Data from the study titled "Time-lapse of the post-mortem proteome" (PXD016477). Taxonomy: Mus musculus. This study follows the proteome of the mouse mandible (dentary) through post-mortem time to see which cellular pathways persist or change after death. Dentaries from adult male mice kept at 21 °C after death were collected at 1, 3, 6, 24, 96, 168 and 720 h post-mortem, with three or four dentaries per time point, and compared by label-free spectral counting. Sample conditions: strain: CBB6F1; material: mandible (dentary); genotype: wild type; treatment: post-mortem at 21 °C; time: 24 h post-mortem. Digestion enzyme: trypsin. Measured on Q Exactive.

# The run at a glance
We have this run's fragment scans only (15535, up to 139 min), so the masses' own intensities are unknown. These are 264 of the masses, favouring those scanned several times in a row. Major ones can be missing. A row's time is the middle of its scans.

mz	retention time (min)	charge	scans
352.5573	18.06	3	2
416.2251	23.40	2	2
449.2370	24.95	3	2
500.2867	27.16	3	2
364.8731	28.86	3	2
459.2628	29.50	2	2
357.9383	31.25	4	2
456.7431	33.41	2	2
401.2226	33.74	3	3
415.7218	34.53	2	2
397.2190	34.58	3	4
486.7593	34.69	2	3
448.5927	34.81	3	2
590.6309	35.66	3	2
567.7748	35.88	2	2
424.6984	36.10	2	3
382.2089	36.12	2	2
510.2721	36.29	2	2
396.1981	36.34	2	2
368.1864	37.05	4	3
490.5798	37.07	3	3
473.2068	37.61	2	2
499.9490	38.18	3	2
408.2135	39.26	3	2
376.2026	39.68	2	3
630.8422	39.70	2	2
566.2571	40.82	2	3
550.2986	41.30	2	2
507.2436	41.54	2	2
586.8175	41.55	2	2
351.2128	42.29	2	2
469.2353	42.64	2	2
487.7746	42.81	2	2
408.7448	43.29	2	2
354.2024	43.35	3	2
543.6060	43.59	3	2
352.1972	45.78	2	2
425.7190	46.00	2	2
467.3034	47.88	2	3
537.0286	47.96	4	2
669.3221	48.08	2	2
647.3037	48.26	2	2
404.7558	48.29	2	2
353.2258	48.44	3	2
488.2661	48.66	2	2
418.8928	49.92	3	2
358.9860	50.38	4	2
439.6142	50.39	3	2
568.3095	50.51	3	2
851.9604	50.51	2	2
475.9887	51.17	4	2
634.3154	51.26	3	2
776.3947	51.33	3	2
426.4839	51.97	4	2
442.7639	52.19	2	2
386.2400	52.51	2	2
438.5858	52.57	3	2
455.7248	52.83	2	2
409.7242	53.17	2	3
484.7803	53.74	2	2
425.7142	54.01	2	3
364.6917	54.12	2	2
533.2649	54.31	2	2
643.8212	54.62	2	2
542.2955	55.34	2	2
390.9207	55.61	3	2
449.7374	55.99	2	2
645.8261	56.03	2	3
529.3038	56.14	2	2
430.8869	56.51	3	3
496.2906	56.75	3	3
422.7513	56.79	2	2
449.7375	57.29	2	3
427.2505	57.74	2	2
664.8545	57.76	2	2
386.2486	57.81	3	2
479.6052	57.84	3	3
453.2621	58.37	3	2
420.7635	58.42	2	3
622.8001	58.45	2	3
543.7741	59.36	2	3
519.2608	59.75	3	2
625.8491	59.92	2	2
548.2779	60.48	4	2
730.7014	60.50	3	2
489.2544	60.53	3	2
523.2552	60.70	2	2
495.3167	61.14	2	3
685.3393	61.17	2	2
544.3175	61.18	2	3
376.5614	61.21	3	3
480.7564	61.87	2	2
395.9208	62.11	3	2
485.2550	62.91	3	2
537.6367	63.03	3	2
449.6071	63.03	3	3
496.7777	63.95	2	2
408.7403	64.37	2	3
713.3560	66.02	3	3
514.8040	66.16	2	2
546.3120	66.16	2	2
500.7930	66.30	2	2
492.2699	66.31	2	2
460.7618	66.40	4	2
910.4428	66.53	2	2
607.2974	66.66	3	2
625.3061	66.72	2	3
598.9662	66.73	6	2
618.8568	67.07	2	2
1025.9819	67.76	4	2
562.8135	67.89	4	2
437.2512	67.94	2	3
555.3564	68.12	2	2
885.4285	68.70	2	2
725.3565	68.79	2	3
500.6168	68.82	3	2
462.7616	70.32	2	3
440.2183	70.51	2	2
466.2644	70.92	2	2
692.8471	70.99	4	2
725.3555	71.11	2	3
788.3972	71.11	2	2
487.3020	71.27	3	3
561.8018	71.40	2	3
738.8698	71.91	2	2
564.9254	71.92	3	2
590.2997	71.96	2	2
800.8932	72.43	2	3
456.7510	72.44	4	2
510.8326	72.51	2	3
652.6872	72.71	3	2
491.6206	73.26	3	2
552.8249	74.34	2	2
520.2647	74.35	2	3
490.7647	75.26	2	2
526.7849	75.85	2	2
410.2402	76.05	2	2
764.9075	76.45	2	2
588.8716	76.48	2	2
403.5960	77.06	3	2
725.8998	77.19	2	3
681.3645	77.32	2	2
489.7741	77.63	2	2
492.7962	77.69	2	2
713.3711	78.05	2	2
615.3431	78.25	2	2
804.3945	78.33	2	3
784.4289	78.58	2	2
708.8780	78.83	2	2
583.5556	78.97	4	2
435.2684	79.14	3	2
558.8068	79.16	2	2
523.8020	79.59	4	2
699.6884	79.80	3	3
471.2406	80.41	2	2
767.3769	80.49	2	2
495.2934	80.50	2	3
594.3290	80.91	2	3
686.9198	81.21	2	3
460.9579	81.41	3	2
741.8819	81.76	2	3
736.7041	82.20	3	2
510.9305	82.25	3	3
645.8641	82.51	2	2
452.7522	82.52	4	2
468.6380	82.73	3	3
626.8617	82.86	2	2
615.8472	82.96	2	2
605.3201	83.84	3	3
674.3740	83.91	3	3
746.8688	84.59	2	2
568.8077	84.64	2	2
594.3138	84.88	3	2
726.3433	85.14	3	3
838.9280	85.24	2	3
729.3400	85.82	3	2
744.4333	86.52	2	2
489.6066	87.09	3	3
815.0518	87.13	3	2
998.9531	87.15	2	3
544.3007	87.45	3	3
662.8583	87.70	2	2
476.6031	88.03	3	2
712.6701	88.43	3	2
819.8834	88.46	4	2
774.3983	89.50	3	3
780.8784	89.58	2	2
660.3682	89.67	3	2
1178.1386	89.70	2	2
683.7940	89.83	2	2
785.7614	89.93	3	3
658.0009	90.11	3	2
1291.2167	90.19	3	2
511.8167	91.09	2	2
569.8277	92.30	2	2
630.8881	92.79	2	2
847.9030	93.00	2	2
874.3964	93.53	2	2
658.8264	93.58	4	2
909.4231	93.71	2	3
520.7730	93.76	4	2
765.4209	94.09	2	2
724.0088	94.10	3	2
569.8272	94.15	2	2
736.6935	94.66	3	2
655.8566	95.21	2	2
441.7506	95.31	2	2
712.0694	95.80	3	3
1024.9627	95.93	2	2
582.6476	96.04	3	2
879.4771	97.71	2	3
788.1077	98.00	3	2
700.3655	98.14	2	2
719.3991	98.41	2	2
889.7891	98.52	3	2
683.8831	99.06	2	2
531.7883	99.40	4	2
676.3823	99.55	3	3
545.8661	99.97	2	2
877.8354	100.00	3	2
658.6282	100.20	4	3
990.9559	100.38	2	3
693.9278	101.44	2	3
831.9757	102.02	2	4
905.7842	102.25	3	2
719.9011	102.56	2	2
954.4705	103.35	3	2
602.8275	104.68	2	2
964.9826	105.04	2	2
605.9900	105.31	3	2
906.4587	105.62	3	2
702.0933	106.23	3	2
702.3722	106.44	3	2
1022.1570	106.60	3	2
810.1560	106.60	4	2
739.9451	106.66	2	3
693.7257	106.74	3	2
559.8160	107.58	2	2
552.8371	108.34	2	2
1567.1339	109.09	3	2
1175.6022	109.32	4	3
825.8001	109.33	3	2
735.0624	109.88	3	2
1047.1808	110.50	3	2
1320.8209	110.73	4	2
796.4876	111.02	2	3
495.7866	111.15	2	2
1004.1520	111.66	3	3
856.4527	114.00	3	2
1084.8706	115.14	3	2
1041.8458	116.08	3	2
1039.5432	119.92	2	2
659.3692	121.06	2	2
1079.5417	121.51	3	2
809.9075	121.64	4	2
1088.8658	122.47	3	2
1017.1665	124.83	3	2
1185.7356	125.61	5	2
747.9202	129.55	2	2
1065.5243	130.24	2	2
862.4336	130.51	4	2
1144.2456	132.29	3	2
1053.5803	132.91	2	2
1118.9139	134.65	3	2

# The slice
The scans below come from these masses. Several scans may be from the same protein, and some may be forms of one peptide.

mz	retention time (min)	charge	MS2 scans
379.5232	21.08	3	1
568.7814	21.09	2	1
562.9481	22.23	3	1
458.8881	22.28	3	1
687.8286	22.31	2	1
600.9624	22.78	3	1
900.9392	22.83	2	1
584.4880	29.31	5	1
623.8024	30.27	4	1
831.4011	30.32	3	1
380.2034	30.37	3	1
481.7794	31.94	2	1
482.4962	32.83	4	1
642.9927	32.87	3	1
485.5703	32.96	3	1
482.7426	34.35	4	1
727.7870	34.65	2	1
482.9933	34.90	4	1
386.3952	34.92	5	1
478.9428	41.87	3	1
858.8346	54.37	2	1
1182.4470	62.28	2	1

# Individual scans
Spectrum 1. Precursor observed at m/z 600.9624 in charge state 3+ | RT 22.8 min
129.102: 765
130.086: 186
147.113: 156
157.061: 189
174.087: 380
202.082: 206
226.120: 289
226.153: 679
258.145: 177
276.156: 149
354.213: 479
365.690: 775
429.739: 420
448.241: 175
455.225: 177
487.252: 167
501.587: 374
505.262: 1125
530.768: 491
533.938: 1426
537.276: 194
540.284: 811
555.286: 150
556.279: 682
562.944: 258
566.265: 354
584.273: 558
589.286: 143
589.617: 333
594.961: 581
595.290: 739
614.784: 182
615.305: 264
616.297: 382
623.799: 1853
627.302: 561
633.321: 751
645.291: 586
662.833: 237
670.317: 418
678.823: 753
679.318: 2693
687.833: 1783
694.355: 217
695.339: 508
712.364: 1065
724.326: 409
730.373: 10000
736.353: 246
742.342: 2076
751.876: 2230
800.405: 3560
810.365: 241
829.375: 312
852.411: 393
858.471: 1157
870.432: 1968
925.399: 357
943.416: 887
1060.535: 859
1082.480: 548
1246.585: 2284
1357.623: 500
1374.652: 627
Peptide matches:
- NSPKQGESDKPQGTAEK 99%
Fragment matches:
129.102: 765 y1-H2O
130.086: 186 y1-NH3
147.113: 156 y1
157.061: 189 ?
174.087: 380 a2
202.082: 206 b2
226.120: 289 int PQ
226.153: 679 int PK
258.145: 177 y2-H2O
276.156: 149 y2
354.213: 479 int PKQ
365.690: 775 y7^2+
429.739: 420 y8^2+
448.241: 175 y4
455.225: 177 int PQGTA
487.252: 167 y9^2+
501.587: 374 y14^3+
505.262: 1125 y5
530.768: 491 y10^2+
533.938: 1426 y15^3+
537.276: 194 b5-H2O
540.284: 811 ?
555.286: 150 b5
556.279: 682 ?
562.944: 258 ?
566.265: 354 ?
584.273: 558 int PQGTAE
589.286: 143 ?
589.617: 333 ?
594.961: 581 parent-H2O^3+
595.290: 739 y11^2+
614.784: 182 ?
615.305: 264 y6-H2O
616.297: 382 y6-NH3
623.799: 1853 y12^2+
627.302: 561 ?
633.321: 751 y6
645.291: 586 ?
662.833: 237 ?
670.317: 418 ?
678.823: 753 y13-H2O^2+
679.318: 2693 y13-NH3^2+
687.833: 1783 y13^2+
694.355: 217 ?
695.339: 508 ?
712.364: 1065 y7-H2O
724.326: 409 b7-NH3
730.373: 10000 y7
736.353: 246 ?
742.342: 2076 ?
751.876: 2230 y14^2+
800.405: 3560 y15^2+
810.365: 241 ?
829.375: 312 ?
852.411: 393 ?
858.471: 1157 y8
870.432: 1968 ?
925.399: 357 b9-H2O
943.416: 887 b9
1060.535: 859 y10
1082.480: 548 ?
1246.585: 2284 y12
1357.623: 500 y13-NH3
1374.652: 627 y13

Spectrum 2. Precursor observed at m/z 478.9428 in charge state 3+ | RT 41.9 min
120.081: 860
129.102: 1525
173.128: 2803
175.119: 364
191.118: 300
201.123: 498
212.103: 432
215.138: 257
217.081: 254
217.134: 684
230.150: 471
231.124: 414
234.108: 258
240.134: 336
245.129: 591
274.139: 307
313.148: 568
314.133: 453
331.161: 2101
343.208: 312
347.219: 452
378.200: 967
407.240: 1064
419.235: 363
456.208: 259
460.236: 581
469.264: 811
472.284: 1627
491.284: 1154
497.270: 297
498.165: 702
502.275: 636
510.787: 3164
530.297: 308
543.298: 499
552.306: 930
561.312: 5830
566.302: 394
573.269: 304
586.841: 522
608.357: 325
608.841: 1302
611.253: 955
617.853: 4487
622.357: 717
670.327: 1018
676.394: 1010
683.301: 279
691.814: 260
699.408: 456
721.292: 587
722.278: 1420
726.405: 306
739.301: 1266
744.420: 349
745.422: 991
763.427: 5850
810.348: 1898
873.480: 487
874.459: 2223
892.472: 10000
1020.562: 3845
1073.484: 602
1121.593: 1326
Peptide matches:
- SIITKESGKLSGSK 99%
Fragment matches:
120.081: 860 ?
129.102: 1525 y1-H2O
173.128: 2803 a2
175.119: 364 ?
191.118: 300 ?
201.123: 498 b2
212.103: 432 ?
215.138: 257 int IT
217.081: 254 int ES
217.134: 684 ?
230.150: 471 int TK
231.124: 414 ?
234.108: 258 ?
240.134: 336 ?
245.129: 591 ?
274.139: 307 y3-NH3
313.148: 568 ?
314.133: 453 ?
331.161: 2101 ?
343.208: 312 ?
347.219: 452 ?
378.200: 967 y4
407.240: 1064 ?
419.235: 363 ?
456.208: 259 ?
460.236: 581 ?
469.264: 811 ?
472.284: 1627 ?
491.284: 1154 y5
497.270: 297 ?
498.165: 702 ?
502.275: 636 y10-NH3^2+
510.787: 3164 y10^2+
530.297: 308 ?
543.298: 499 ?
552.306: 930 y11-H2O^2+
561.312: 5830 y11^2+
566.302: 394 ?
573.269: 304 ?
586.841: 522 ?
608.357: 325 ?
608.841: 1302 y12-H2O^2+
611.253: 955 ?
617.853: 4487 y12^2+
622.357: 717 ?
670.327: 1018 ?
676.394: 1010 y7
683.301: 279 ?
691.814: 260 ?
699.408: 456 ?
721.292: 587 ?
722.278: 1420 ?
726.405: 306 ?
739.301: 1266 ?
744.420: 349 ?
745.422: 991 y8-H2O
763.427: 5850 y8
810.348: 1898 ?
873.480: 487 ?
874.459: 2223 y9-H2O
892.472: 10000 y9
1020.562: 3845 y10
1073.484: 602 ?
1121.593: 1326 ?

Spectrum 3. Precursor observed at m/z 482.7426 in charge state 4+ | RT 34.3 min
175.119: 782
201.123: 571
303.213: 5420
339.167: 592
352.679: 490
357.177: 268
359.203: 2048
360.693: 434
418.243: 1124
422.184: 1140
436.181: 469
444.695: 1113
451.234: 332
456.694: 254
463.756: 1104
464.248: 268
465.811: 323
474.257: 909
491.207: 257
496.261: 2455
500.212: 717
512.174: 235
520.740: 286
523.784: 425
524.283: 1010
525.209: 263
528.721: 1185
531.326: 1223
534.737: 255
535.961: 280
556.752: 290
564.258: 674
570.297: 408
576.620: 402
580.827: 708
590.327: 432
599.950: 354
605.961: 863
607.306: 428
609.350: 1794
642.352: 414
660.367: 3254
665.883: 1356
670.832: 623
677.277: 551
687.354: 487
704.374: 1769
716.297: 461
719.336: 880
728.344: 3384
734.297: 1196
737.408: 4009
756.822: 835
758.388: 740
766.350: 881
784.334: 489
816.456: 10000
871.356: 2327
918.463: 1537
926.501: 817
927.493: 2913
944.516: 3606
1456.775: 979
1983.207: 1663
Peptide matches:
- LSGSKDSN[Deamidated]GHQGVELDKR 80%
Fragment matches:
175.119: 782 y1
201.123: 571 b2
303.213: 5420 y2
339.167: 592 ?
352.679: 490 ?
357.177: 268 ?
359.203: 2048 ?
360.693: 434 ?
418.243: 1124 y3
422.184: 1140 ?
436.181: 469 ?
444.695: 1113 ?
451.234: 332 ?
456.694: 254 ?
463.756: 1104 y8-H2O^2+
464.248: 268 y8-NH3^2+
465.811: 323 ?
474.257: 909 ?
491.207: 257 ?
496.261: 2455 ?
500.212: 717 ?
512.174: 235 ?
520.740: 286 ?
523.784: 425 ?
524.283: 1010 ?
525.209: 263 ?
528.721: 1185 ?
531.326: 1223 y4
534.737: 255 ?
535.961: 280 ?
556.752: 290 b11^2+
564.258: 674 ?
570.297: 408 ?
576.620: 402 y16^3+
580.827: 708 ?
590.327: 432 ?
599.950: 354 ?
605.961: 863 ?
607.306: 428 ?
609.350: 1794 ?
642.352: 414 y5-H2O
660.367: 3254 y5
665.883: 1356 ?
670.832: 623 y12^2+
677.277: 551 ?
687.354: 487 ?
704.374: 1769 ?
716.297: 461 ?
719.336: 880 y13-H2O^2+
728.344: 3384 y13^2+
734.297: 1196 ?
737.408: 4009 ?
756.822: 835 ?
758.388: 740 ?
766.350: 881 ?
784.334: 489 ?
816.456: 10000 y7
871.356: 2327 ?
918.463: 1537 ?
926.501: 817 y8-H2O
927.493: 2913 y8-NH3
944.516: 3606 y8
1456.775: 979 ?
1983.207: 1663 ?

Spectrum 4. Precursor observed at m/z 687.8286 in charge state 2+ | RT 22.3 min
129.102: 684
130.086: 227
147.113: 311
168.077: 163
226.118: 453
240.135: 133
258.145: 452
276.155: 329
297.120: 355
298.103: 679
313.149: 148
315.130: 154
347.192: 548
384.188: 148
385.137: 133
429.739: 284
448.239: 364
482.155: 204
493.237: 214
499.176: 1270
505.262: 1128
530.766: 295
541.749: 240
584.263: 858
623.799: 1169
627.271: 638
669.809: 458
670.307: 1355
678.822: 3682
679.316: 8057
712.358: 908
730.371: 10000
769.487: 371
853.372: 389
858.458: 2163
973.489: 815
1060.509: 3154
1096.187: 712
Against scan 1, this peptide measures about 426.22 Da lighter. The peaks in common include that scan's y2, y4, y5, y7, y8, y8^2+, y10^2+ and y12^2+.
Peptide matches:
- QGESDKPQGTAEK 99%
Fragment matches:
129.102: 684 y1-H2O
130.086: 227 y1-NH3
147.113: 311 y1
168.077: 163 b2-H2O
226.118: 453 int PQ
240.135: 133 ?
258.145: 452 y2-H2O
276.155: 329 y2
297.120: 355 b3-H2O
298.103: 679 b3-NH3
313.149: 148 ?
315.130: 154 b3
347.192: 548 y3
384.188: 148 int PQGT
385.137: 133 b4-NH3
429.739: 284 y8^2+
448.239: 364 y4
482.155: 204 ?
493.237: 214 ?
499.176: 1270 b5-H2O
505.262: 1128 y5
530.766: 295 y10^2+
541.749: 240 ?
584.263: 858 int PQGTAE
623.799: 1169 y12^2+
627.271: 638 b6-H2O
669.809: 458 ?
670.307: 1355 ?
678.822: 3682 parent-H2O^2+
679.316: 8057 parent-NH3^2+
712.358: 908 y7-H2O
730.371: 10000 y7
769.487: 371 ?
853.372: 389 b8-NH3
858.458: 2163 y8
973.489: 815 y9
1060.509: 3154 ?
1096.187: 712 ?

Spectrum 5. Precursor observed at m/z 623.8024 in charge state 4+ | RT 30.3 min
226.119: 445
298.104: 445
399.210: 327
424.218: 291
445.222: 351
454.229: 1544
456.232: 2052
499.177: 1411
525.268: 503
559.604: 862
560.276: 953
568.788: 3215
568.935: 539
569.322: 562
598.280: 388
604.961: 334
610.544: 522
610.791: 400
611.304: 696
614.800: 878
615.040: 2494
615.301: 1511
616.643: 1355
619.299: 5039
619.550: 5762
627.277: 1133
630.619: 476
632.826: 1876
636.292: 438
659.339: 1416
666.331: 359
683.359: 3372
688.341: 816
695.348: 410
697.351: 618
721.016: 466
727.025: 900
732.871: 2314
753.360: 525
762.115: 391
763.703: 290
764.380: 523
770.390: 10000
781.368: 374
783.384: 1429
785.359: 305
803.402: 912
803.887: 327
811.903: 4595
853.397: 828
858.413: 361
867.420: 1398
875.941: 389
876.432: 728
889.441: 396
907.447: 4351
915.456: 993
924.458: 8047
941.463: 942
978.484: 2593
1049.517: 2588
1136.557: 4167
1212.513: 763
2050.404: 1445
Peptide matches:
- QGESDKPQGTAEKSAAHSNLGHSR 99%
Fragment matches:
226.119: 445 int PQ
298.104: 445 b3-NH3
399.210: 327 y3
424.218: 291 ?
445.222: 351 y8-H2O^2+
454.229: 1544 y8^2+
456.232: 2052 y4
499.177: 1411 b5-H2O
525.268: 503 y10^2+
559.604: 862 ?
560.276: 953 y11-NH3^2+
568.788: 3215 y11^2+
568.935: 539 ?
569.322: 562 y5
598.280: 388 ?
604.961: 334 ?
610.544: 522 ?
610.791: 400 ?
611.304: 696 ?
614.800: 878 ?
615.040: 2494 ?
615.301: 1511 ?
616.643: 1355 y18^3+
619.299: 5039 parent-H2O^4+
619.550: 5762 parent-NH3^4+
627.277: 1133 b6-H2O
630.619: 476 ?
632.826: 1876 y12^2+
636.292: 438 ?
659.339: 1416 y19^3+
666.331: 359 y6-NH3
683.359: 3372 y6
688.341: 816 y13-H2O^2+
695.348: 410 ?
697.351: 618 y13^2+
721.016: 466 ?
727.025: 900 ?
732.871: 2314 y14^2+
753.360: 525 y7-NH3
762.115: 391 ?
763.703: 290 ?
764.380: 523 ?
770.390: 10000 y7
781.368: 374 ?
783.384: 1429 y15^2+
785.359: 305 ?
803.402: 912 y16-NH3^2+
803.887: 327 ?
811.903: 4595 y16^2+
853.397: 828 b17-NH3^2+
858.413: 361 ?
867.420: 1398 y17-NH3^2+
875.941: 389 y17^2+
876.432: 728 ?
889.441: 396 y8-H2O
907.447: 4351 y8
915.456: 993 y18-H2O^2+
924.458: 8047 y18^2+
941.463: 942 ?
978.484: 2593 y9
1049.517: 2588 y10
1136.557: 4167 y11
1212.513: 763 ?
2050.404: 1445 ?

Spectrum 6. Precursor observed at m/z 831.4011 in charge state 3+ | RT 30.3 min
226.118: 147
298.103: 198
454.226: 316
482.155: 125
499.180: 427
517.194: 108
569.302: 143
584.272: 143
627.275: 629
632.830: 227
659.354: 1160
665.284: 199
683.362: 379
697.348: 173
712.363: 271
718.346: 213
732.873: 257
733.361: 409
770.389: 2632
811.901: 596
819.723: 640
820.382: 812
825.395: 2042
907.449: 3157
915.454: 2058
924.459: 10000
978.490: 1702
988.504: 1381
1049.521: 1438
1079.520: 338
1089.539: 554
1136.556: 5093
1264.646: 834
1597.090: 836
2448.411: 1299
The same neutral mass as scan 5, at another charge and at about the same time. Recurring here: scan 5's y9, y10, y11, y12^2+, y13^2+, y14^2+, y16^2+ and y18^2+.
Peptide matches:
- QGESDKPQGTAEKSAAHSNLGHSR 99%
Fragment matches:
226.118: 147 int PQ
298.103: 198 b3-NH3
454.226: 316 y8^2+
482.155: 125 ?
499.180: 427 b5-H2O
517.194: 108 b5
569.302: 143 ?
584.272: 143 int PQGTAE
627.275: 629 b6-H2O
632.830: 227 y12^2+
659.354: 1160 ?
665.284: 199 ?
683.362: 379 y6
697.348: 173 y13^2+
712.363: 271 ?
718.346: 213 ?
732.873: 257 y14^2+
733.361: 409 ?
770.389: 2632 y7
811.901: 596 y16^2+
819.723: 640 ?
820.382: 812 ?
825.395: 2042 parent-H2O^3+
907.449: 3157 y8
915.454: 2058 y18-H2O^2+
924.459: 10000 y18^2+
978.490: 1702 y9
988.504: 1381 y19^2+
1049.521: 1438 y10
1079.520: 338 ?
1089.539: 554 y21^2+
1136.556: 5093 y11
1264.646: 834 y12
1597.090: 836 ?
2448.411: 1299 ?

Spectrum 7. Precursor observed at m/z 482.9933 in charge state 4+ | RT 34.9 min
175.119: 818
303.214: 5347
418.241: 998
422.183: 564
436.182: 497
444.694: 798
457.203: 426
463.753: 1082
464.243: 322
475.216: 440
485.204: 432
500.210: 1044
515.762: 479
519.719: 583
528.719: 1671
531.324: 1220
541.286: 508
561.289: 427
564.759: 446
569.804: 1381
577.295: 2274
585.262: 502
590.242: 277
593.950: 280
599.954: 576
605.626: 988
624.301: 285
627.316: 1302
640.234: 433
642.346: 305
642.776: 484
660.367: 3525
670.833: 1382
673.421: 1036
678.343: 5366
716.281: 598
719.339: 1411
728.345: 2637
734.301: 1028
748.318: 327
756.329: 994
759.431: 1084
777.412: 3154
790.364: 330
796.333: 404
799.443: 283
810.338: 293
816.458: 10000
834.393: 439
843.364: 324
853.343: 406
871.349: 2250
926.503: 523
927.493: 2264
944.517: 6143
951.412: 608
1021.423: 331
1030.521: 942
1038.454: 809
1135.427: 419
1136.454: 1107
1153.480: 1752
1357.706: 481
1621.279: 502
Peptide matches:
- LSGSKDSN[Deamidated]GHQGVELDKR via the M+1 peak 90%
Fragment matches:
175.119: 818 y1
303.214: 5347 y2
418.241: 998 y3
422.183: 564 ?
436.182: 497 ?
444.694: 798 ?
457.203: 426 ?
463.753: 1082 y8-H2O^2+
464.243: 322 ?
475.216: 440 ?
485.204: 432 ?
500.210: 1044 ?
515.762: 479 ?
519.719: 583 ?
528.719: 1671 ?
531.324: 1220 y4
541.286: 508 y9^2+
561.289: 427 y10-NH3^2+
564.759: 446 ?
569.804: 1381 y10^2+
577.295: 2274 ?
585.262: 502 b12^2+
590.242: 277 ?
593.950: 280 ?
599.954: 576 ?
605.626: 988 y17^3+
624.301: 285 ?
627.316: 1302 y11^2+
640.234: 433 ?
642.346: 305 ?
642.776: 484 ?
660.367: 3525 y5
670.833: 1382 y12^2+
673.421: 1036 ?
678.343: 5366 ?
716.281: 598 ?
719.339: 1411 y13-H2O^2+
728.345: 2637 y13^2+
734.301: 1028 ?
748.318: 327 ?
756.329: 994 ?
759.431: 1084 y6
777.412: 3154 ?
790.364: 330 b8
796.333: 404 ?
799.443: 283 ?
810.338: 293 ?
816.458: 10000 y7
834.393: 439 ?
843.364: 324 ?
853.343: 406 ?
871.349: 2250 ?
926.503: 523 y8-H2O
927.493: 2264 y8-NH3
944.517: 6143 y8
951.412: 608 ?
1021.423: 331 ?
1030.521: 942 ?
1038.454: 809 ?
1135.427: 419 ?
1136.454: 1107 ?
1153.480: 1752 ?
1357.706: 481 ?
1621.279: 502 ?

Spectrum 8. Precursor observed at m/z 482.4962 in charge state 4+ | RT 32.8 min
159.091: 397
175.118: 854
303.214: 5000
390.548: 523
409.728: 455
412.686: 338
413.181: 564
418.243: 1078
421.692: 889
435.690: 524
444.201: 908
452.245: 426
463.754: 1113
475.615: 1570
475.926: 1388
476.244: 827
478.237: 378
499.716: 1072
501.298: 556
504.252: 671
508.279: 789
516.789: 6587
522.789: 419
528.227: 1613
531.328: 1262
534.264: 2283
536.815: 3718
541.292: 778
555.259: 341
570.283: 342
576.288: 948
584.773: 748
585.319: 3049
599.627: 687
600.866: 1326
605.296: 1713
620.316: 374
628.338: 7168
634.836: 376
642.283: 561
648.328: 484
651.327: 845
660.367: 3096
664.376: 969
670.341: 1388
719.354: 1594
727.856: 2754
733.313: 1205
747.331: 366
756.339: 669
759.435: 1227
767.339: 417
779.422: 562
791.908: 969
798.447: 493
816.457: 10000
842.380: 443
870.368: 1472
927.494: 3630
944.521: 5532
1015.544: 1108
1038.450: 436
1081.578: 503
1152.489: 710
Peptide matches:
- LSGSKDSNGHQGVELDKR 99%
Fragment matches:
159.091: 397 ?
175.118: 854 y1
303.214: 5000 y2
390.548: 523 ?
409.728: 455 ?
412.686: 338 ?
413.181: 564 ?
418.243: 1078 y3
421.692: 889 ?
435.690: 524 ?
444.201: 908 ?
452.245: 426 ?
463.754: 1113 y8-H2O^2+
475.615: 1570 ?
475.926: 1388 ?
476.244: 827 ?
478.237: 378 parent-NH3^4+
499.716: 1072 ?
501.298: 556 ?
504.252: 671 ?
508.279: 789 ?
516.789: 6587 ?
522.789: 419 ?
528.227: 1613 ?
531.328: 1262 y4
534.264: 2283 ?
536.815: 3718 ?
541.292: 778 y9^2+
555.259: 341 ?
570.283: 342 b6-H2O
576.288: 948 y16^3+
584.773: 748 b12^2+
585.319: 3049 ?
599.627: 687 ?
600.866: 1326 ?
605.296: 1713 y17^3+
620.316: 374 ?
628.338: 7168 ?
634.836: 376 ?
642.283: 561 ?
648.328: 484 ?
651.327: 845 ?
660.367: 3096 y5
664.376: 969 ?
670.341: 1388 y12^2+
719.354: 1594 ?
727.856: 2754 y13^2+
733.313: 1205 ?
747.331: 366 ?
756.339: 669 ?
759.435: 1227 y6
767.339: 417 ?
779.422: 562 ?
791.908: 969 y14^2+
798.447: 493 y7-H2O
816.457: 10000 y7
842.380: 443 ?
870.368: 1472 ?
927.494: 3630 y8-NH3
944.521: 5532 y8
1015.544: 1108 ?
1038.450: 436 ?
1081.578: 503 y9
1152.489: 710 ?

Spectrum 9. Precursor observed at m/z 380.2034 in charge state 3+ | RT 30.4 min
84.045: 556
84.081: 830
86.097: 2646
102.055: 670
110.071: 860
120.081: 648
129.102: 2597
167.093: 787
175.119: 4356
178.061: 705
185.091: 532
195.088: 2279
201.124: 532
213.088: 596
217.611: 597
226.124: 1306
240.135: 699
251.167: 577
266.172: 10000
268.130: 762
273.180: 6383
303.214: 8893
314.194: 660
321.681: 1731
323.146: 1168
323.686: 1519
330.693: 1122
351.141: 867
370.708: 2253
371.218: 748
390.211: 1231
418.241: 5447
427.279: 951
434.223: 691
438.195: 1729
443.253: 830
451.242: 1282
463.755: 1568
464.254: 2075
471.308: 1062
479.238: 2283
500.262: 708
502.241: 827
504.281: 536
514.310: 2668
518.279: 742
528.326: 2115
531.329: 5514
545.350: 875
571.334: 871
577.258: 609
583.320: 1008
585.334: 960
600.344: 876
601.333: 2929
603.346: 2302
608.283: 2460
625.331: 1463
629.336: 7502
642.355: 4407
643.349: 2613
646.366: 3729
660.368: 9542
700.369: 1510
Relative to scan 8, the neutral mass is about 788.37 Da lighter. Recurring here: that scan's y1, y2, y3, y4 and y5.
Peptide matches:
- GHQGVELDKR 99%
Fragment matches:
84.045: 556 imm E-H2O
84.081: 830 imm K-NH3
86.097: 2646 imm L/I
102.055: 670 imm E
110.071: 860 imm H
120.081: 648 ?
129.102: 2597 ?
167.093: 787 a2
175.119: 4356 y1
178.061: 705 ?
185.091: 532 ?
195.088: 2279 b2
201.124: 532 ?
213.088: 596 ?
217.611: 597 ?
226.124: 1306 ?
240.135: 699 ?
251.167: 577 ?
266.172: 10000 ?
268.130: 762 ?
273.180: 6383 ?
303.214: 8893 y2
314.194: 660 ?
321.681: 1731 y5-H2O^2+
323.146: 1168 b3
323.686: 1519 ?
330.693: 1122 ?
351.141: 867 ?
370.708: 2253 ?
371.218: 748 y6-H2O^2+
390.211: 1231 ?
418.241: 5447 y3
427.279: 951 ?
434.223: 691 ?
438.195: 1729 ?
443.253: 830 ?
451.242: 1282 a5
463.755: 1568 y8-H2O^2+
464.254: 2075 y8-NH3^2+
471.308: 1062 ?
479.238: 2283 b5
500.262: 708 ?
502.241: 827 ?
504.281: 536 ?
514.310: 2668 ?
518.279: 742 ?
528.326: 2115 ?
531.329: 5514 y4
545.350: 875 ?
571.334: 871 ?
577.258: 609 ?
583.320: 1008 ?
585.334: 960 ?
600.344: 876 ?
601.333: 2929 ?
603.346: 2302 ?
608.283: 2460 b6
625.331: 1463 ?
629.336: 7502 ?
642.355: 4407 y5-H2O
643.349: 2613 ?
646.366: 3729 ?
660.368: 9542 y5
700.369: 1510 ?

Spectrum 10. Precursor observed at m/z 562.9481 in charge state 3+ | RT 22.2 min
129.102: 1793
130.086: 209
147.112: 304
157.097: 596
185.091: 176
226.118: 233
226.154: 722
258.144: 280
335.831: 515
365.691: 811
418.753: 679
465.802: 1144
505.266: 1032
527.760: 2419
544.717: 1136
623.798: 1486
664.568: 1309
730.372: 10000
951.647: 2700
Compared with scan 1, this peptide measures about 114.04 Da lighter. Shared peaks include that scan's y1, y5, y7, y7^2+ and y12^2+.
Peptide matches:
- SPKQGESDKPQGTAEK 90%
Fragment matches:
129.102: 1793 y1-H2O
130.086: 209 y1-NH3
147.112: 304 y1
157.097: 596 b3^2+
185.091: 176 b2
226.118: 233 int PQ
226.154: 722 int PK
258.144: 280 y2-H2O
335.831: 515 ?
365.691: 811 y7^2+
418.753: 679 ?
465.802: 1144 ?
505.266: 1032 y5
527.760: 2419 b10^2+
544.717: 1136 ?
623.798: 1486 y12^2+
664.568: 1309 ?
730.372: 10000 y7
951.647: 2700 ?

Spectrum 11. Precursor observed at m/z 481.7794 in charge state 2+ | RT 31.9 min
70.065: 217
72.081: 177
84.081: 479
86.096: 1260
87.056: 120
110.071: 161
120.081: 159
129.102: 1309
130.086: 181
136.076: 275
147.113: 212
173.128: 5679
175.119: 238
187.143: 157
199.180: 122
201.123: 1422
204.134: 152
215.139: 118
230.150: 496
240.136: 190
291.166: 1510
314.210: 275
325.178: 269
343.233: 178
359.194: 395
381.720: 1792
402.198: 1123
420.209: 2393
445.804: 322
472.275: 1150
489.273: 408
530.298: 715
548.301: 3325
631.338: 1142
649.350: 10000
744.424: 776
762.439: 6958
Compared with scan 2, this peptide measures about 472.26 Da lighter. The peaks in common include scan 2's b2. Shifted by that mass, divided by the ion's charge: that scan's y7 to 204.134 (y2 here), y8 to 291.166 (y3 here), y9 to 420.209 (y4 here), y10 to 548.301 (y5 here), y11^2+ to 325.178 (y6^2+ here).
Peptide matches:
- SIITKESGK 99%
Fragment matches:
70.065: 217 ?
72.081: 177 ?
84.081: 479 imm K-NH3
86.096: 1260 imm L/I
87.056: 120 ?
110.071: 161 ?
120.081: 159 ?
129.102: 1309 y1-H2O
130.086: 181 y1-NH3
136.076: 275 ?
147.113: 212 y1
173.128: 5679 a2
175.119: 238 ?
187.143: 157 int IT-CO
199.180: 122 ?
201.123: 1422 b2
204.134: 152 y2
215.139: 118 int IT
230.150: 496 int TK
240.136: 190 ?
291.166: 1510 y3
314.210: 275 b3
325.178: 269 y6^2+
343.233: 178 int ITK
359.194: 395 int TKE
381.720: 1792 y7^2+
402.198: 1123 y4-H2O
420.209: 2393 y4
445.804: 322 ?
472.275: 1150 int ITKE
489.273: 408 ?
530.298: 715 y5-H2O
548.301: 3325 y5
631.338: 1142 y6-H2O
649.350: 10000 y6
744.424: 776 y7-H2O
762.439: 6958 y7

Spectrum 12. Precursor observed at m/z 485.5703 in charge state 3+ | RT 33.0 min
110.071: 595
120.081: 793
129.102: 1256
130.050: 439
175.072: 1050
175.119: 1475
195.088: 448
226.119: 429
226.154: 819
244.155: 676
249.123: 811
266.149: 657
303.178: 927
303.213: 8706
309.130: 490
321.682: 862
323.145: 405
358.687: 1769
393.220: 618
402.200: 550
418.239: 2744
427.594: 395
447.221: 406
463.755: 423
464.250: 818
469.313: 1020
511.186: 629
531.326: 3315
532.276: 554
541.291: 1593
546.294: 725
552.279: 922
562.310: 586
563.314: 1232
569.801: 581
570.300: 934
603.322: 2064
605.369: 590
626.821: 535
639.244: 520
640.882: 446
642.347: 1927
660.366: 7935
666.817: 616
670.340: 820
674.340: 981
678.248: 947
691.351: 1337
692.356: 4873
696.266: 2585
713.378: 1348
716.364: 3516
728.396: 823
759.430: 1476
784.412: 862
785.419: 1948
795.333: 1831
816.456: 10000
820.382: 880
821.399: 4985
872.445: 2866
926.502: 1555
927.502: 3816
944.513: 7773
Relative to scan 9, the neutral mass is about 316.10 Da heavier. The peaks in common include scan 9's y1, y2, y3, y4 and y5. Moved by the same mass: scan 9's b2 to 511.186 (b5 here), b3 to 639.244 (b6 here), b5 to 795.333 (b8 here).
Peptide matches:
- DSNGHQGVELDKR 99%
Fragment matches:
110.071: 595 imm H
120.081: 793 ?
129.102: 1256 ?
130.050: 439 ?
175.072: 1050 a2
175.119: 1475 y1
195.088: 448 int GH
226.119: 429 ?
226.154: 819 ?
244.155: 676 ?
249.123: 811 ?
266.149: 657 ?
303.178: 927 ?
303.213: 8706 y2
309.130: 490 int NGH
321.682: 862 y5-H2O^2+
323.145: 405 int GHQ
358.687: 1769 ?
393.220: 618 ?
402.200: 550 ?
418.239: 2744 y3
427.594: 395 ?
447.221: 406 ?
463.755: 423 y8-H2O^2+
464.250: 818 y8-NH3^2+
469.313: 1020 ?
511.186: 629 b5
531.326: 3315 y4
532.276: 554 y9-H2O^2+
541.291: 1593 y9^2+
546.294: 725 ?
552.279: 922 ?
562.310: 586 ?
563.314: 1232 ?
569.801: 581 y10^2+
570.300: 934 ?
603.322: 2064 ?
605.369: 590 ?
626.821: 535 y11^2+
639.244: 520 b6
640.882: 446 ?
642.347: 1927 y5-H2O
660.366: 7935 y5
666.817: 616 ?
670.340: 820 y12^2+
674.340: 981 ?
678.248: 947 b7-H2O
691.351: 1337 ?
692.356: 4873 ?
696.266: 2585 b7
713.378: 1348 ?
716.364: 3516 ?
728.396: 823 ?
759.430: 1476 y6
784.412: 862 ?
785.419: 1948 ?
795.333: 1831 b8
816.456: 10000 y7
820.382: 880 ?
821.399: 4985 ?
872.445: 2866 ?
926.502: 1555 y8-H2O
927.502: 3816 y8-NH3
944.513: 7773 y8

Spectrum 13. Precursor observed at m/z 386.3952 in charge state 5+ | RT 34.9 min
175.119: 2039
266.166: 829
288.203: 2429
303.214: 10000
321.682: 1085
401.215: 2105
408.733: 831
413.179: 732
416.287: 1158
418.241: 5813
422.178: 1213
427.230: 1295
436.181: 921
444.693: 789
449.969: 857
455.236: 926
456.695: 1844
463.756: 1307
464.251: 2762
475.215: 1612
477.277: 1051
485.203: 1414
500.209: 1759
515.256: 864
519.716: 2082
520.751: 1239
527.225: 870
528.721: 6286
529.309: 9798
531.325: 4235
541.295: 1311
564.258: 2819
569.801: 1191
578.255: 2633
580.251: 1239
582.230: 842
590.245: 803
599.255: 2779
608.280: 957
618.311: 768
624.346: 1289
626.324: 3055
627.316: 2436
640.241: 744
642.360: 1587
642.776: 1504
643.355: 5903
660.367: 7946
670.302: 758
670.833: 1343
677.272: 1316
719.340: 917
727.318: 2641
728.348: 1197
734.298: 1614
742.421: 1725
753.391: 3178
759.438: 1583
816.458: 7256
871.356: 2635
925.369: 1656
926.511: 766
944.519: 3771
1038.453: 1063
Compared with scan 8, this peptide measures about 0.98 Da heavier. Shared peaks include scan 8's y2, y3, y4, y5, y6, y7, y8 and y9^2+. Shifted by that mass, divided by the ion's charge: scan 8's y12^2+ to 670.833, y13^2+ to 728.348.
Peptide matches:
- LSGSKDSN[Deamidated]GHQGVELDKR 99%
Fragment matches:
175.119: 2039 y1
266.166: 829 y4^2+
288.203: 2429 ?
303.214: 10000 y2
321.682: 1085 y5-H2O^2+
401.215: 2105 y3-NH3
408.733: 831 y7^2+
413.179: 732 ?
416.287: 1158 ?
418.241: 5813 y3
422.178: 1213 ?
427.230: 1295 ?
436.181: 921 ?
444.693: 789 ?
449.969: 857 ?
455.236: 926 ?
456.695: 1844 ?
463.756: 1307 y8-H2O^2+
464.251: 2762 y8-NH3^2+
475.215: 1612 ?
477.277: 1051 ?
485.203: 1414 ?
500.209: 1759 ?
515.256: 864 ?
519.716: 2082 ?
520.751: 1239 ?
527.225: 870 ?
528.721: 6286 ?
529.309: 9798 ?
531.325: 4235 y4
541.295: 1311 y9^2+
564.258: 2819 ?
569.801: 1191 y10^2+
578.255: 2633 ?
580.251: 1239 ?
582.230: 842 ?
590.245: 803 ?
599.255: 2779 ?
608.280: 957 ?
618.311: 768 y11-H2O^2+
624.346: 1289 ?
626.324: 3055 ?
627.316: 2436 y11^2+
640.241: 744 ?
642.360: 1587 y5-H2O
642.776: 1504 ?
643.355: 5903 ?
660.367: 7946 y5
670.302: 758 ?
670.833: 1343 y12^2+
677.272: 1316 ?
719.340: 917 y13-H2O^2+
727.318: 2641 ?
728.348: 1197 y13^2+
734.298: 1614 ?
742.421: 1725 ?
753.391: 3178 ?
759.438: 1583 y6
816.458: 7256 y7
871.356: 2635 ?
925.369: 1656 ?
926.511: 766 y8-H2O
944.519: 3771 y8
1038.453: 1063 ?

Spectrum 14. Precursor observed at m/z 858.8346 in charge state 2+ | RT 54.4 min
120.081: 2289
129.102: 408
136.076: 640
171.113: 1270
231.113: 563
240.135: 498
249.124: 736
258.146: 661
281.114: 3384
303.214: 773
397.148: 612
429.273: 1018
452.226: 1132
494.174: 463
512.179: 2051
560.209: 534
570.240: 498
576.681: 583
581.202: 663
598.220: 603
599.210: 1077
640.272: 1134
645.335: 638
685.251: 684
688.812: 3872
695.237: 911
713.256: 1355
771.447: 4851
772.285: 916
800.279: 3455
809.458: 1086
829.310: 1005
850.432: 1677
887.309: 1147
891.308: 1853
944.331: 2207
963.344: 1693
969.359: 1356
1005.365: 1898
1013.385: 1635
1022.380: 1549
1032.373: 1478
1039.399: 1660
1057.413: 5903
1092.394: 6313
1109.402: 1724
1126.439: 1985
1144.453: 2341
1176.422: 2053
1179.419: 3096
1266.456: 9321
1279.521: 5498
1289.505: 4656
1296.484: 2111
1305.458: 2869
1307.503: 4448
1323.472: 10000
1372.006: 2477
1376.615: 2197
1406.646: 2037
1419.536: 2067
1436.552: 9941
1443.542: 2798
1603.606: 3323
Peptide matches:
- IGSSSNSDGHDSYEFD 99%
Fragment matches:
120.081: 2289 imm F
129.102: 408 ?
136.076: 640 imm Y
171.113: 1270 b2
231.113: 563 ?
240.135: 498 b3-H2O
249.124: 736 ?
258.146: 661 b3
281.114: 3384 y2
303.214: 773 ?
397.148: 612 int SDGH
429.273: 1018 ?
452.226: 1132 ?
494.174: 463 ?
512.179: 2051 ?
560.209: 534 ?
570.240: 498 ?
576.681: 583 ?
581.202: 663 ?
598.220: 603 ?
599.210: 1077 ?
640.272: 1134 ?
645.335: 638 ?
685.251: 684 ?
688.812: 3872 ?
695.237: 911 ?
713.256: 1355 ?
771.447: 4851 ?
772.285: 916 ?
800.279: 3455 ?
809.458: 1086 ?
829.310: 1005 ?
850.432: 1677 ?
887.309: 1147 ?
891.308: 1853 ?
944.331: 2207 ?
963.344: 1693 ?
969.359: 1356 y8
1005.365: 1898 ?
1013.385: 1635 ?
1022.380: 1549 ?
1032.373: 1478 ?
1039.399: 1660 b11-H2O
1057.413: 5903 b11
1092.394: 6313 ?
1109.402: 1724 ?
1126.439: 1985 b12-H2O
1144.453: 2341 b12
1176.422: 2053 ?
1179.419: 3096 ?
1266.456: 9321 ?
1279.521: 5498 a13
1289.505: 4656 b13-H2O
1296.484: 2111 ?
1305.458: 2869 ?
1307.503: 4448 b13
1323.472: 10000 ?
1372.006: 2477 ?
1376.615: 2197 ?
1406.646: 2037 ?
1419.536: 2067 b14-NH3
1436.552: 9941 b14
1443.542: 2798 ?
1603.606: 3323 y15

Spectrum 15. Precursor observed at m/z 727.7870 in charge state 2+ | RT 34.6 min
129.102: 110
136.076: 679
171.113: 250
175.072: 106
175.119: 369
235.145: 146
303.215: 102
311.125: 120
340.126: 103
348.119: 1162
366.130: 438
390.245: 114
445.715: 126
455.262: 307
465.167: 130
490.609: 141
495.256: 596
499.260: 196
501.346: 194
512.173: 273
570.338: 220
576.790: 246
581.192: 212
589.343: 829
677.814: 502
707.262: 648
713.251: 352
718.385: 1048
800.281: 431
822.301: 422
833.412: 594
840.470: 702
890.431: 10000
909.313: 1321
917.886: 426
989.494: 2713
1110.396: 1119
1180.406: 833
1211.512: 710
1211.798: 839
Peptide matches:
- IGSSSNSDGHDSYE 90%
Fragment matches:
129.102: 110 ?
136.076: 679 imm Y
171.113: 250 b2
175.072: 106 ?
175.119: 369 ?
235.145: 146 ?
303.215: 102 ?
311.125: 120 y2
340.126: 103 ?
348.119: 1162 ?
366.130: 438 ?
390.245: 114 ?
445.715: 126 ?
455.262: 307 ?
465.167: 130 ?
490.609: 141 ?
495.256: 596 ?
499.260: 196 ?
501.346: 194 ?
512.173: 273 ?
570.338: 220 ?
576.790: 246 ?
581.192: 212 ?
589.343: 829 ?
677.814: 502 ?
707.262: 648 y6
713.251: 352 ?
718.385: 1048 ?
800.281: 431 ?
822.301: 422 y7
833.412: 594 ?
840.470: 702 ?
890.431: 10000 ?
909.313: 1321 y8
917.886: 426 ?
989.494: 2713 ?
1110.396: 1119 y10
1180.406: 833 y11-NH3
1211.512: 710 ?
1211.798: 839 ?

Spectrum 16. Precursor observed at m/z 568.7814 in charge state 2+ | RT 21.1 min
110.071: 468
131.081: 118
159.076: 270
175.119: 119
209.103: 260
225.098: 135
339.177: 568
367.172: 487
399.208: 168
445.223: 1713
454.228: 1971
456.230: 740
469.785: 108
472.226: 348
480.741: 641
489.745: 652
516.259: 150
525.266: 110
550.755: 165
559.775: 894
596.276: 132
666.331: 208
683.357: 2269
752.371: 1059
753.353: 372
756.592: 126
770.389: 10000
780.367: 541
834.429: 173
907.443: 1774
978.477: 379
Relative to scan 5, the neutral mass is about 1355.63 Da lighter. The peaks in common include that scan's y3, y4, y6, y7, y8, y8^2+, y9 and y10^2+.
Peptide matches:
- SAAHSNLGHSR 99%
Fragment matches:
110.071: 468 imm H
131.081: 118 a2
159.076: 270 b2
175.119: 119 y1
209.103: 260 int AH
225.098: 135 int HS
339.177: 568 a4
367.172: 487 b4
399.208: 168 y3
445.223: 1713 y8-H2O^2+
454.228: 1971 y8^2+
456.230: 740 y4
469.785: 108 ?
472.226: 348 ?
480.741: 641 y9-H2O^2+
489.745: 652 y9^2+
516.259: 150 y10-H2O^2+
525.266: 110 y10^2+
550.755: 165 ?
559.775: 894 parent-H2O^2+
596.276: 132 ?
666.331: 208 y6-NH3
683.357: 2269 y6
752.371: 1059 y7-H2O
753.353: 372 ?
756.592: 126 ?
770.389: 10000 y7
780.367: 541 ?
834.429: 173 ?
907.443: 1774 y8
978.477: 379 y9

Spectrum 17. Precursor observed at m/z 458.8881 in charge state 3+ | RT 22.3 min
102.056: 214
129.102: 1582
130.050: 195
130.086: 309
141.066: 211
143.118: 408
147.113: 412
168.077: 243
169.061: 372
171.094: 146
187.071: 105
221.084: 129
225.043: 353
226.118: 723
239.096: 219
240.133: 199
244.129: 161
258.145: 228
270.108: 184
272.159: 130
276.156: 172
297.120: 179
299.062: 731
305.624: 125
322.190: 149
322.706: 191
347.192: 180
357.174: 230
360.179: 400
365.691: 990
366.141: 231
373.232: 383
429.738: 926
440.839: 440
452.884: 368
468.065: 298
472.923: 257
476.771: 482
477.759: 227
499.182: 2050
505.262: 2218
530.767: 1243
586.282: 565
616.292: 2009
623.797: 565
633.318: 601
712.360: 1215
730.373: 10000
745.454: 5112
The same neutral mass as scan 4, at another charge and at about the same time. Shared peaks include scan 4's y1, y2, y3, y5, y7, y8^2+, y10^2+ and y12^2+.
Peptide matches:
- QGESDKPQGTAEK 99%
Fragment matches:
102.056: 214 imm E
129.102: 1582 y1-H2O
130.050: 195 ?
130.086: 309 y1-NH3
141.066: 211 ?
143.118: 408 ?
147.113: 412 y1
168.077: 243 b2-H2O
169.061: 372 b2-NH3
171.094: 146 ?
187.071: 105 int GE
221.084: 129 ?
225.043: 353 ?
226.118: 723 int PQ
239.096: 219 ?
240.133: 199 ?
244.129: 161 y5-H2O^2+
258.145: 228 y2-H2O
270.108: 184 ?
272.159: 130 ?
276.156: 172 y2
297.120: 179 b3-H2O
299.062: 731 ?
305.624: 125 ?
322.190: 149 ?
322.706: 191 ?
347.192: 180 y3
357.174: 230 y7-NH3^2+
360.179: 400 ?
365.691: 990 y7^2+
366.141: 231 ?
373.232: 383 ?
429.738: 926 y8^2+
440.839: 440 ?
452.884: 368 parent-H2O^3+
468.065: 298 ?
472.923: 257 ?
476.771: 482 ?
477.759: 227 ?
499.182: 2050 b5-H2O
505.262: 2218 y5
530.767: 1243 y10^2+
586.282: 565 y11-H2O^2+
616.292: 2009 y6-NH3
623.797: 565 y12^2+
633.318: 601 y6
712.360: 1215 y7-H2O
730.373: 10000 y7
745.454: 5112 ?

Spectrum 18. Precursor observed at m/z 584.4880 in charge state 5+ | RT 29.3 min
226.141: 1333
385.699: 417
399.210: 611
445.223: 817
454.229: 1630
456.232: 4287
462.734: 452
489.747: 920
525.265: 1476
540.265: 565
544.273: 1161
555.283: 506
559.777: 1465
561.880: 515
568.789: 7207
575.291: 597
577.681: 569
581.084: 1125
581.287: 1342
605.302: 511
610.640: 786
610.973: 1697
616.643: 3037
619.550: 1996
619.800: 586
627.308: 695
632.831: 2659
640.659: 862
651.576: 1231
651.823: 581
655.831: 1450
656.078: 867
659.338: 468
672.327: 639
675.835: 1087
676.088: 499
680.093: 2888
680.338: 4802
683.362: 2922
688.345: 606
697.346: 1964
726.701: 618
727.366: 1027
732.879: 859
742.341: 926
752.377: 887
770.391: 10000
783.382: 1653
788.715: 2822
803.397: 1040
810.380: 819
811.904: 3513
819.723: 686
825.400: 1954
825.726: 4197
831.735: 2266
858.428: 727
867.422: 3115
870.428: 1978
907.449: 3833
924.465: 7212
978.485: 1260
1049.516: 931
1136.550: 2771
Against scan 6, the neutral mass is about 426.22 Da heavier. Recurring here: that scan's y9, y10, y11, y12^2+, y13^2+, y14^2+, y16^2+ and y18^2+.
Peptide matches:
- NSPKQGESDKPQGTAEKSAAHSNLGHSR 99%
Fragment matches:
226.141: 1333 ?
385.699: 417 y7^2+
399.210: 611 y3
445.223: 817 y8-H2O^2+
454.229: 1630 y8^2+
456.232: 4287 y4
462.734: 452 ?
489.747: 920 y9^2+
525.265: 1476 y10^2+
540.265: 565 ?
544.273: 1161 y26^5+
555.283: 506 b5
559.777: 1465 y11-H2O^2+
561.880: 515 ?
568.789: 7207 y11^2+
575.291: 597 ?
577.681: 569 ?
581.084: 1125 parent-NH3^5+
581.287: 1342 parent-NH3^5+ M+1
605.302: 511 ?
610.640: 786 ?
610.973: 1697 ?
616.643: 3037 y18^3+
619.550: 1996 ?
619.800: 586 ?
627.308: 695 int PKQGES
632.831: 2659 y12^2+
640.659: 862 ?
651.576: 1231 ?
651.823: 581 ?
655.831: 1450 ?
656.078: 867 ?
659.338: 468 y19^3+
672.327: 639 ?
675.835: 1087 ?
676.088: 499 ?
680.093: 2888 ?
680.338: 4802 ?
683.362: 2922 y6
688.345: 606 y13-H2O^2+
697.346: 1964 y13^2+
726.701: 618 y21^3+
727.366: 1027 ?
732.879: 859 y14^2+
742.341: 926 ?
752.377: 887 y7-H2O
770.391: 10000 y7
783.382: 1653 ?
788.715: 2822 y23^3+
803.397: 1040 y16-NH3^2+
810.380: 819 b8-H2O
811.904: 3513 y16^2+
819.723: 686 ?
825.400: 1954 ?
825.726: 4197 ?
831.735: 2266 ?
858.428: 727 ?
867.422: 3115 y17-NH3^2+
870.428: 1978 ?
907.449: 3833 y8
924.465: 7212 y18^2+
978.485: 1260 y9
1049.516: 931 y10
1136.550: 2771 y11

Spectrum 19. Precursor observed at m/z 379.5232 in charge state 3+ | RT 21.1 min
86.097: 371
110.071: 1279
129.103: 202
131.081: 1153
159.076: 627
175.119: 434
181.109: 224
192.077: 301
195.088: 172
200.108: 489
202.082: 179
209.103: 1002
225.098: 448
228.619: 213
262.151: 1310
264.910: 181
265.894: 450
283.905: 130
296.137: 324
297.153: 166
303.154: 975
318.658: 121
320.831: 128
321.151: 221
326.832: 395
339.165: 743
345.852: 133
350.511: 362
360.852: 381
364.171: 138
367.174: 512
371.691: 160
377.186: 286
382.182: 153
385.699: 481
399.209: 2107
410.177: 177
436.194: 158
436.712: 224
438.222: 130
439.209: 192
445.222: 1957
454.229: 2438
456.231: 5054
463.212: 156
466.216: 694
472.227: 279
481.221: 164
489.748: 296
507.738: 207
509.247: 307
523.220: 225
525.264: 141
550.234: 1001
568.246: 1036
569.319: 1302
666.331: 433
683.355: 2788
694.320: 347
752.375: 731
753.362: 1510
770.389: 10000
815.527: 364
Same neutral mass as scan 16, at another charge and at about the same time. Recurring here: that scan's y1, y3, y4, y6, y7, y8^2+, y9^2+ and y10^2+.
Peptide matches:
- SAAHSNLGHSR 99%
Fragment matches:
86.097: 371 imm L/I
110.071: 1279 imm H
129.103: 202 ?
131.081: 1153 a2
159.076: 627 b2
175.119: 434 y1
181.109: 224 int AH-CO
192.077: 301 ?
195.088: 172 int GH
200.108: 489 y3^2+
202.082: 179 int SN
209.103: 1002 int AH
225.098: 448 int HS
228.619: 213 y4^2+
262.151: 1310 y2
264.910: 181 ?
265.894: 450 ?
283.905: 130 ?
296.137: 324 int AHS
297.153: 166 ?
303.154: 975 y8^3+
318.658: 121 ?
320.831: 128 ?
321.151: 221 ?
326.832: 395 y9^3+
339.165: 743 ?
345.852: 133 ?
350.511: 362 y10^3+
360.852: 381 ?
364.171: 138 ?
367.174: 512 b4
371.691: 160 ?
377.186: 286 y7-NH3^2+
382.182: 153 y3-NH3
385.699: 481 y7^2+
399.209: 2107 y3
410.177: 177 int AHSN
436.194: 158 b5-H2O
436.712: 224 ?
438.222: 130 y4-H2O
439.209: 192 y4-NH3
445.222: 1957 y8-H2O^2+
454.229: 2438 y8^2+
456.231: 5054 y4
463.212: 156 ?
466.216: 694 ?
472.227: 279 ?
481.221: 164 ?
489.748: 296 y9^2+
507.738: 207 ?
509.247: 307 ?
523.220: 225 ?
525.264: 141 y10^2+
550.234: 1001 b6-H2O
568.246: 1036 b6
569.319: 1302 y5
666.331: 433 y6-NH3
683.355: 2788 y6
694.320: 347 ?
752.375: 731 y7-H2O
753.362: 1510 y7-NH3
770.389: 10000 y7
815.527: 364 ?

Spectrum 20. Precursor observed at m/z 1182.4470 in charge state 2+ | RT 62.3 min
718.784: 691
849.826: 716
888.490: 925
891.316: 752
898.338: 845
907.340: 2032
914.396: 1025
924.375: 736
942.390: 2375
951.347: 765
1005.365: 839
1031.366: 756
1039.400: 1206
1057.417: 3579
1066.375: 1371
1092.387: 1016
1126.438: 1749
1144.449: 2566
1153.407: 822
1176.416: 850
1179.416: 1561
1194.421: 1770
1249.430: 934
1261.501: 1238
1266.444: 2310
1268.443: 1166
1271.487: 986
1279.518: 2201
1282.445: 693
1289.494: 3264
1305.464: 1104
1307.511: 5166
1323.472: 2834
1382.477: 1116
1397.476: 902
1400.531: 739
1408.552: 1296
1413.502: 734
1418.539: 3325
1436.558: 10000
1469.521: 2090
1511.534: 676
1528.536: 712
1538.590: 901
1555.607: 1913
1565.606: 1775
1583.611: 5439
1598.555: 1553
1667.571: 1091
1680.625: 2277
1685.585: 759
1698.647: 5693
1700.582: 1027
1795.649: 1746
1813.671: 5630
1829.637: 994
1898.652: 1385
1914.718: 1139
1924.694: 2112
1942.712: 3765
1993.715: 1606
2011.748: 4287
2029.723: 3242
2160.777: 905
Compared with scan 14, the neutral mass is about 647.22 Da heavier. Recurring here: that scan's b11, b12, b13 and b14.
Peptide matches:
- IGSSSNSDGHDSYEFDDESMQG 99%
Fragment matches:
718.784: 691 b14^2+
849.826: 716 b16^2+
888.490: 925 ?
891.316: 752 ?
898.338: 845 b17-H2O^2+
907.340: 2032 b17^2+
914.396: 1025 a10
924.375: 736 b10-H2O
942.390: 2375 b10
951.347: 765 ?
1005.365: 839 ?
1031.366: 756 ?
1039.400: 1206 b11-H2O
1057.417: 3579 b11
1066.375: 1371 ?
1092.387: 1016 ?
1126.438: 1749 b12-H2O
1144.449: 2566 b12
1153.407: 822 ?
1176.416: 850 ?
1179.416: 1561 ?
1194.421: 1770 ?
1249.430: 934 ?
1261.501: 1238 ?
1266.444: 2310 ?
1268.443: 1166 ?
1271.487: 986 ?
1279.518: 2201 a13
1282.445: 693 ?
1289.494: 3264 b13-H2O
1305.464: 1104 ?
1307.511: 5166 b13
1323.472: 2834 ?
1382.477: 1116 ?
1397.476: 902 ?
1400.531: 739 ?
1408.552: 1296 a14
1413.502: 734 ?
1418.539: 3325 b14-H2O
1436.558: 10000 b14
1469.521: 2090 ?
1511.534: 676 ?
1528.536: 712 ?
1538.590: 901 ?
1555.607: 1913 ?
1565.606: 1775 b15-H2O
1583.611: 5439 b15
1598.555: 1553 y14-H2O
1667.571: 1091 ?
1680.625: 2277 b16-H2O
1685.585: 759 ?
1698.647: 5693 b16
1700.582: 1027 ?
1795.649: 1746 b17-H2O
1813.671: 5630 b17
1829.637: 994 ?
1898.652: 1385 ?
1914.718: 1139 a18
1924.694: 2112 b18-H2O
1942.712: 3765 b18
1993.715: 1606 ?
2011.748: 4287 b19-H2O
2029.723: 3242 ?
2160.777: 905 b20

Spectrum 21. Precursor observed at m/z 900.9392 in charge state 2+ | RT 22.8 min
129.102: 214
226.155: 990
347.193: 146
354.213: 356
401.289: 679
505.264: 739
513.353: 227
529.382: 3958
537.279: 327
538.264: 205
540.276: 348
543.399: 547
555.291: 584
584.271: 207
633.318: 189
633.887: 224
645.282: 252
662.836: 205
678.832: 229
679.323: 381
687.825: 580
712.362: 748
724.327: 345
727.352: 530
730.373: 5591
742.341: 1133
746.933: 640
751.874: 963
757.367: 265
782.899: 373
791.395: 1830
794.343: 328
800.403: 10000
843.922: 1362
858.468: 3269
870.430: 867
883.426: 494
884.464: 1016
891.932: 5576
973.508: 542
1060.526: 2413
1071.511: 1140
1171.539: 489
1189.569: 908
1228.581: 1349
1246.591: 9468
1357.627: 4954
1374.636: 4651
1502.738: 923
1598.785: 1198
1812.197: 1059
Same neutral mass as scan 1, at another charge and at about the same time. The peaks in common include scan 1's y7, y8, y10, y12, y13, y13^2+, y14^2+ and y15^2+.
Peptide matches:
- NSPKQGESDKPQGTAEK 99%
Fragment matches:
129.102: 214 y1-H2O
226.155: 990 int PK
347.193: 146 y3
354.213: 356 int PKQ
401.289: 679 ?
505.264: 739 y5
513.353: 227 ?
529.382: 3958 ?
537.279: 327 b5-H2O
538.264: 205 b5-NH3
540.276: 348 int PKQGE
543.399: 547 ?
555.291: 584 b5
584.271: 207 int PQGTAE
633.318: 189 y6
633.887: 224 ?
645.282: 252 ?
662.836: 205 ?
678.832: 229 y13-H2O^2+
679.323: 381 y13-NH3^2+
687.825: 580 y13^2+
712.362: 748 y7-H2O
724.327: 345 b7-NH3
727.352: 530 ?
730.373: 5591 y7
742.341: 1133 ?
746.933: 640 ?
751.874: 963 y14^2+
757.367: 265 ?
782.899: 373 ?
791.395: 1830 y15-H2O^2+
794.343: 328 ?
800.403: 10000 y15^2+
843.922: 1362 y16^2+
858.468: 3269 y8
870.430: 867 ?
883.426: 494 ?
884.464: 1016 ?
891.932: 5576 parent-H2O^2+
973.508: 542 y9
1060.526: 2413 y10
1071.511: 1140 b10
1171.539: 489 y11-H2O
1189.569: 908 y11
1228.581: 1349 y12-H2O
1246.591: 9468 y12
1357.627: 4954 y13-NH3
1374.636: 4651 y13
1502.738: 923 y14
1598.785: 1198 ?
1812.197: 1059 ?

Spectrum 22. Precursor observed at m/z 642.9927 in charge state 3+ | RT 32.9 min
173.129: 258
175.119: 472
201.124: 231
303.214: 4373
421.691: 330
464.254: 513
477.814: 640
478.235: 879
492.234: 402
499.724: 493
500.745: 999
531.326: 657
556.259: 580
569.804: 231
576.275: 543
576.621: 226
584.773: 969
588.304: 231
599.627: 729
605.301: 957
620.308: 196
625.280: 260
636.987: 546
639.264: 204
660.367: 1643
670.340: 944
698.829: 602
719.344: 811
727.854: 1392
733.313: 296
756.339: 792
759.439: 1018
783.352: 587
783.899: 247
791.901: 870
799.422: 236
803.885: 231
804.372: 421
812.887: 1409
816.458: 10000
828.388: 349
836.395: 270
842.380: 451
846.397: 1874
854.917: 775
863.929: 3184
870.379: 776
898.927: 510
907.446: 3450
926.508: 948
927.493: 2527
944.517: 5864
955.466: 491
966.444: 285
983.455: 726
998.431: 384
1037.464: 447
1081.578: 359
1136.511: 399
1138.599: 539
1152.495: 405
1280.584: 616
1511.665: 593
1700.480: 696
The same neutral mass as scan 8, at another charge and at about the same time. The peaks in common include scan 8's y6, y7, y8, y9, y12^2+, y13^2+, y14^2+ and y17^3+.
Peptide matches:
- LSGSKDSNGHQGVELDKR 99%
Fragment matches:
173.129: 258 a2
175.119: 472 y1
201.124: 231 b2
303.214: 4373 y2
421.691: 330 ?
464.254: 513 y8-NH3^2+
477.814: 640 ?
478.235: 879 ?
492.234: 402 b10^2+
499.724: 493 ?
500.745: 999 ?
531.326: 657 y4
556.259: 580 b11^2+
569.804: 231 y10^2+
576.275: 543 ?
576.621: 226 ?
584.773: 969 b12^2+
588.304: 231 b6
599.627: 729 ?
605.301: 957 y17^3+
620.308: 196 ?
625.280: 260 ?
636.987: 546 parent-H2O^3+
639.264: 204 ?
660.367: 1643 y5
670.340: 944 y12^2+
698.829: 602 b14^2+
719.344: 811 y13-NH3^2+
727.854: 1392 y13^2+
733.313: 296 ?
756.339: 792 ?
759.439: 1018 y6
783.352: 587 ?
783.899: 247 ?
791.901: 870 y14^2+
799.422: 236 ?
803.885: 231 b16-H2O^2+
804.372: 421 b16-NH3^2+
812.887: 1409 b16^2+
816.458: 10000 y7
828.388: 349 b9-H2O
836.395: 270 ?
842.380: 451 ?
846.397: 1874 b9
854.917: 775 y16-H2O^2+
863.929: 3184 y16^2+
870.379: 776 ?
898.927: 510 y17-NH3^2+
907.446: 3450 y17^2+
926.508: 948 y8-H2O
927.493: 2527 y8-NH3
944.517: 5864 y8
955.466: 491 a10
966.444: 285 ?
983.455: 726 b10
998.431: 384 ?
1037.464: 447 ?
1081.578: 359 y9
1136.511: 399 ?
1138.599: 539 y10
1152.495: 405 ?
1280.584: 616 ?
1511.665: 593 ?
1700.480: 696 ?

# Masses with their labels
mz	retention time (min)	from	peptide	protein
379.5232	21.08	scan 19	SAAHSNLGHSR	Dspp
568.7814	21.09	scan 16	SAAHSNLGHSR	Dspp
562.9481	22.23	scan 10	SPKQGESDKPQGTAEK	Dspp
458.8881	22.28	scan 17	QGESDKPQGTAEK	Dspp
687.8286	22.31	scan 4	QGESDKPQGTAEK	Dspp
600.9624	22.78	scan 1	NSPKQGESDKPQGTAEK	Dspp
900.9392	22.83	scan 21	NSPKQGESDKPQGTAEK	Dspp
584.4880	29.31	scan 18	NSPKQGESDKPQGTAEKSAAHSNLGHSR	Dspp
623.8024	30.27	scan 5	QGESDKPQGTAEKSAAHSNLGHSR	Dspp
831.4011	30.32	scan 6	QGESDKPQGTAEKSAAHSNLGHSR	Dspp
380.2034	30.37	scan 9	GHQGVELDKR	Dspp
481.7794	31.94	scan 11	SIITKESGK	Dspp
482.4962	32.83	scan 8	LSGSKDSNGHQGVELDKR	Dspp
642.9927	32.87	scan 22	LSGSKDSNGHQGVELDKR	Dspp
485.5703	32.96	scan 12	DSNGHQGVELDKR	Dspp
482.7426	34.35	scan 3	LSGSKDSN[Deamidated]GHQGVELDKR (uncertain)	Dspp, if the peptide is right
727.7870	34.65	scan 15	IGSSSNSDGHDSYE	Dspp
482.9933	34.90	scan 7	LSGSKDSN[Deamidated]GHQGVELDKR via the M+1 peak	Dspp
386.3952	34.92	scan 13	LSGSKDSN[Deamidated]GHQGVELDKR	Dspp
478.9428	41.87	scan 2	SIITKESGKLSGSK	Dspp
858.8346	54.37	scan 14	IGSSSNSDGHDSYEFD	Dspp
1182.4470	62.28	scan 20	IGSSSNSDGHDSYEFDDESMQG	Dspp

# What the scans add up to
- Scans 1, 2, 4, 5, 6, 7, 8, 9, 10, 11, 12, 13, 14, 15, 16, 17, 18, 19, 20, 21 and 22: 14 peptides of Dentin sialophosphoprotein (Dspp, P97399). These scans cover residues 375-451 of its 934 residues. Scan 3 may belong here too.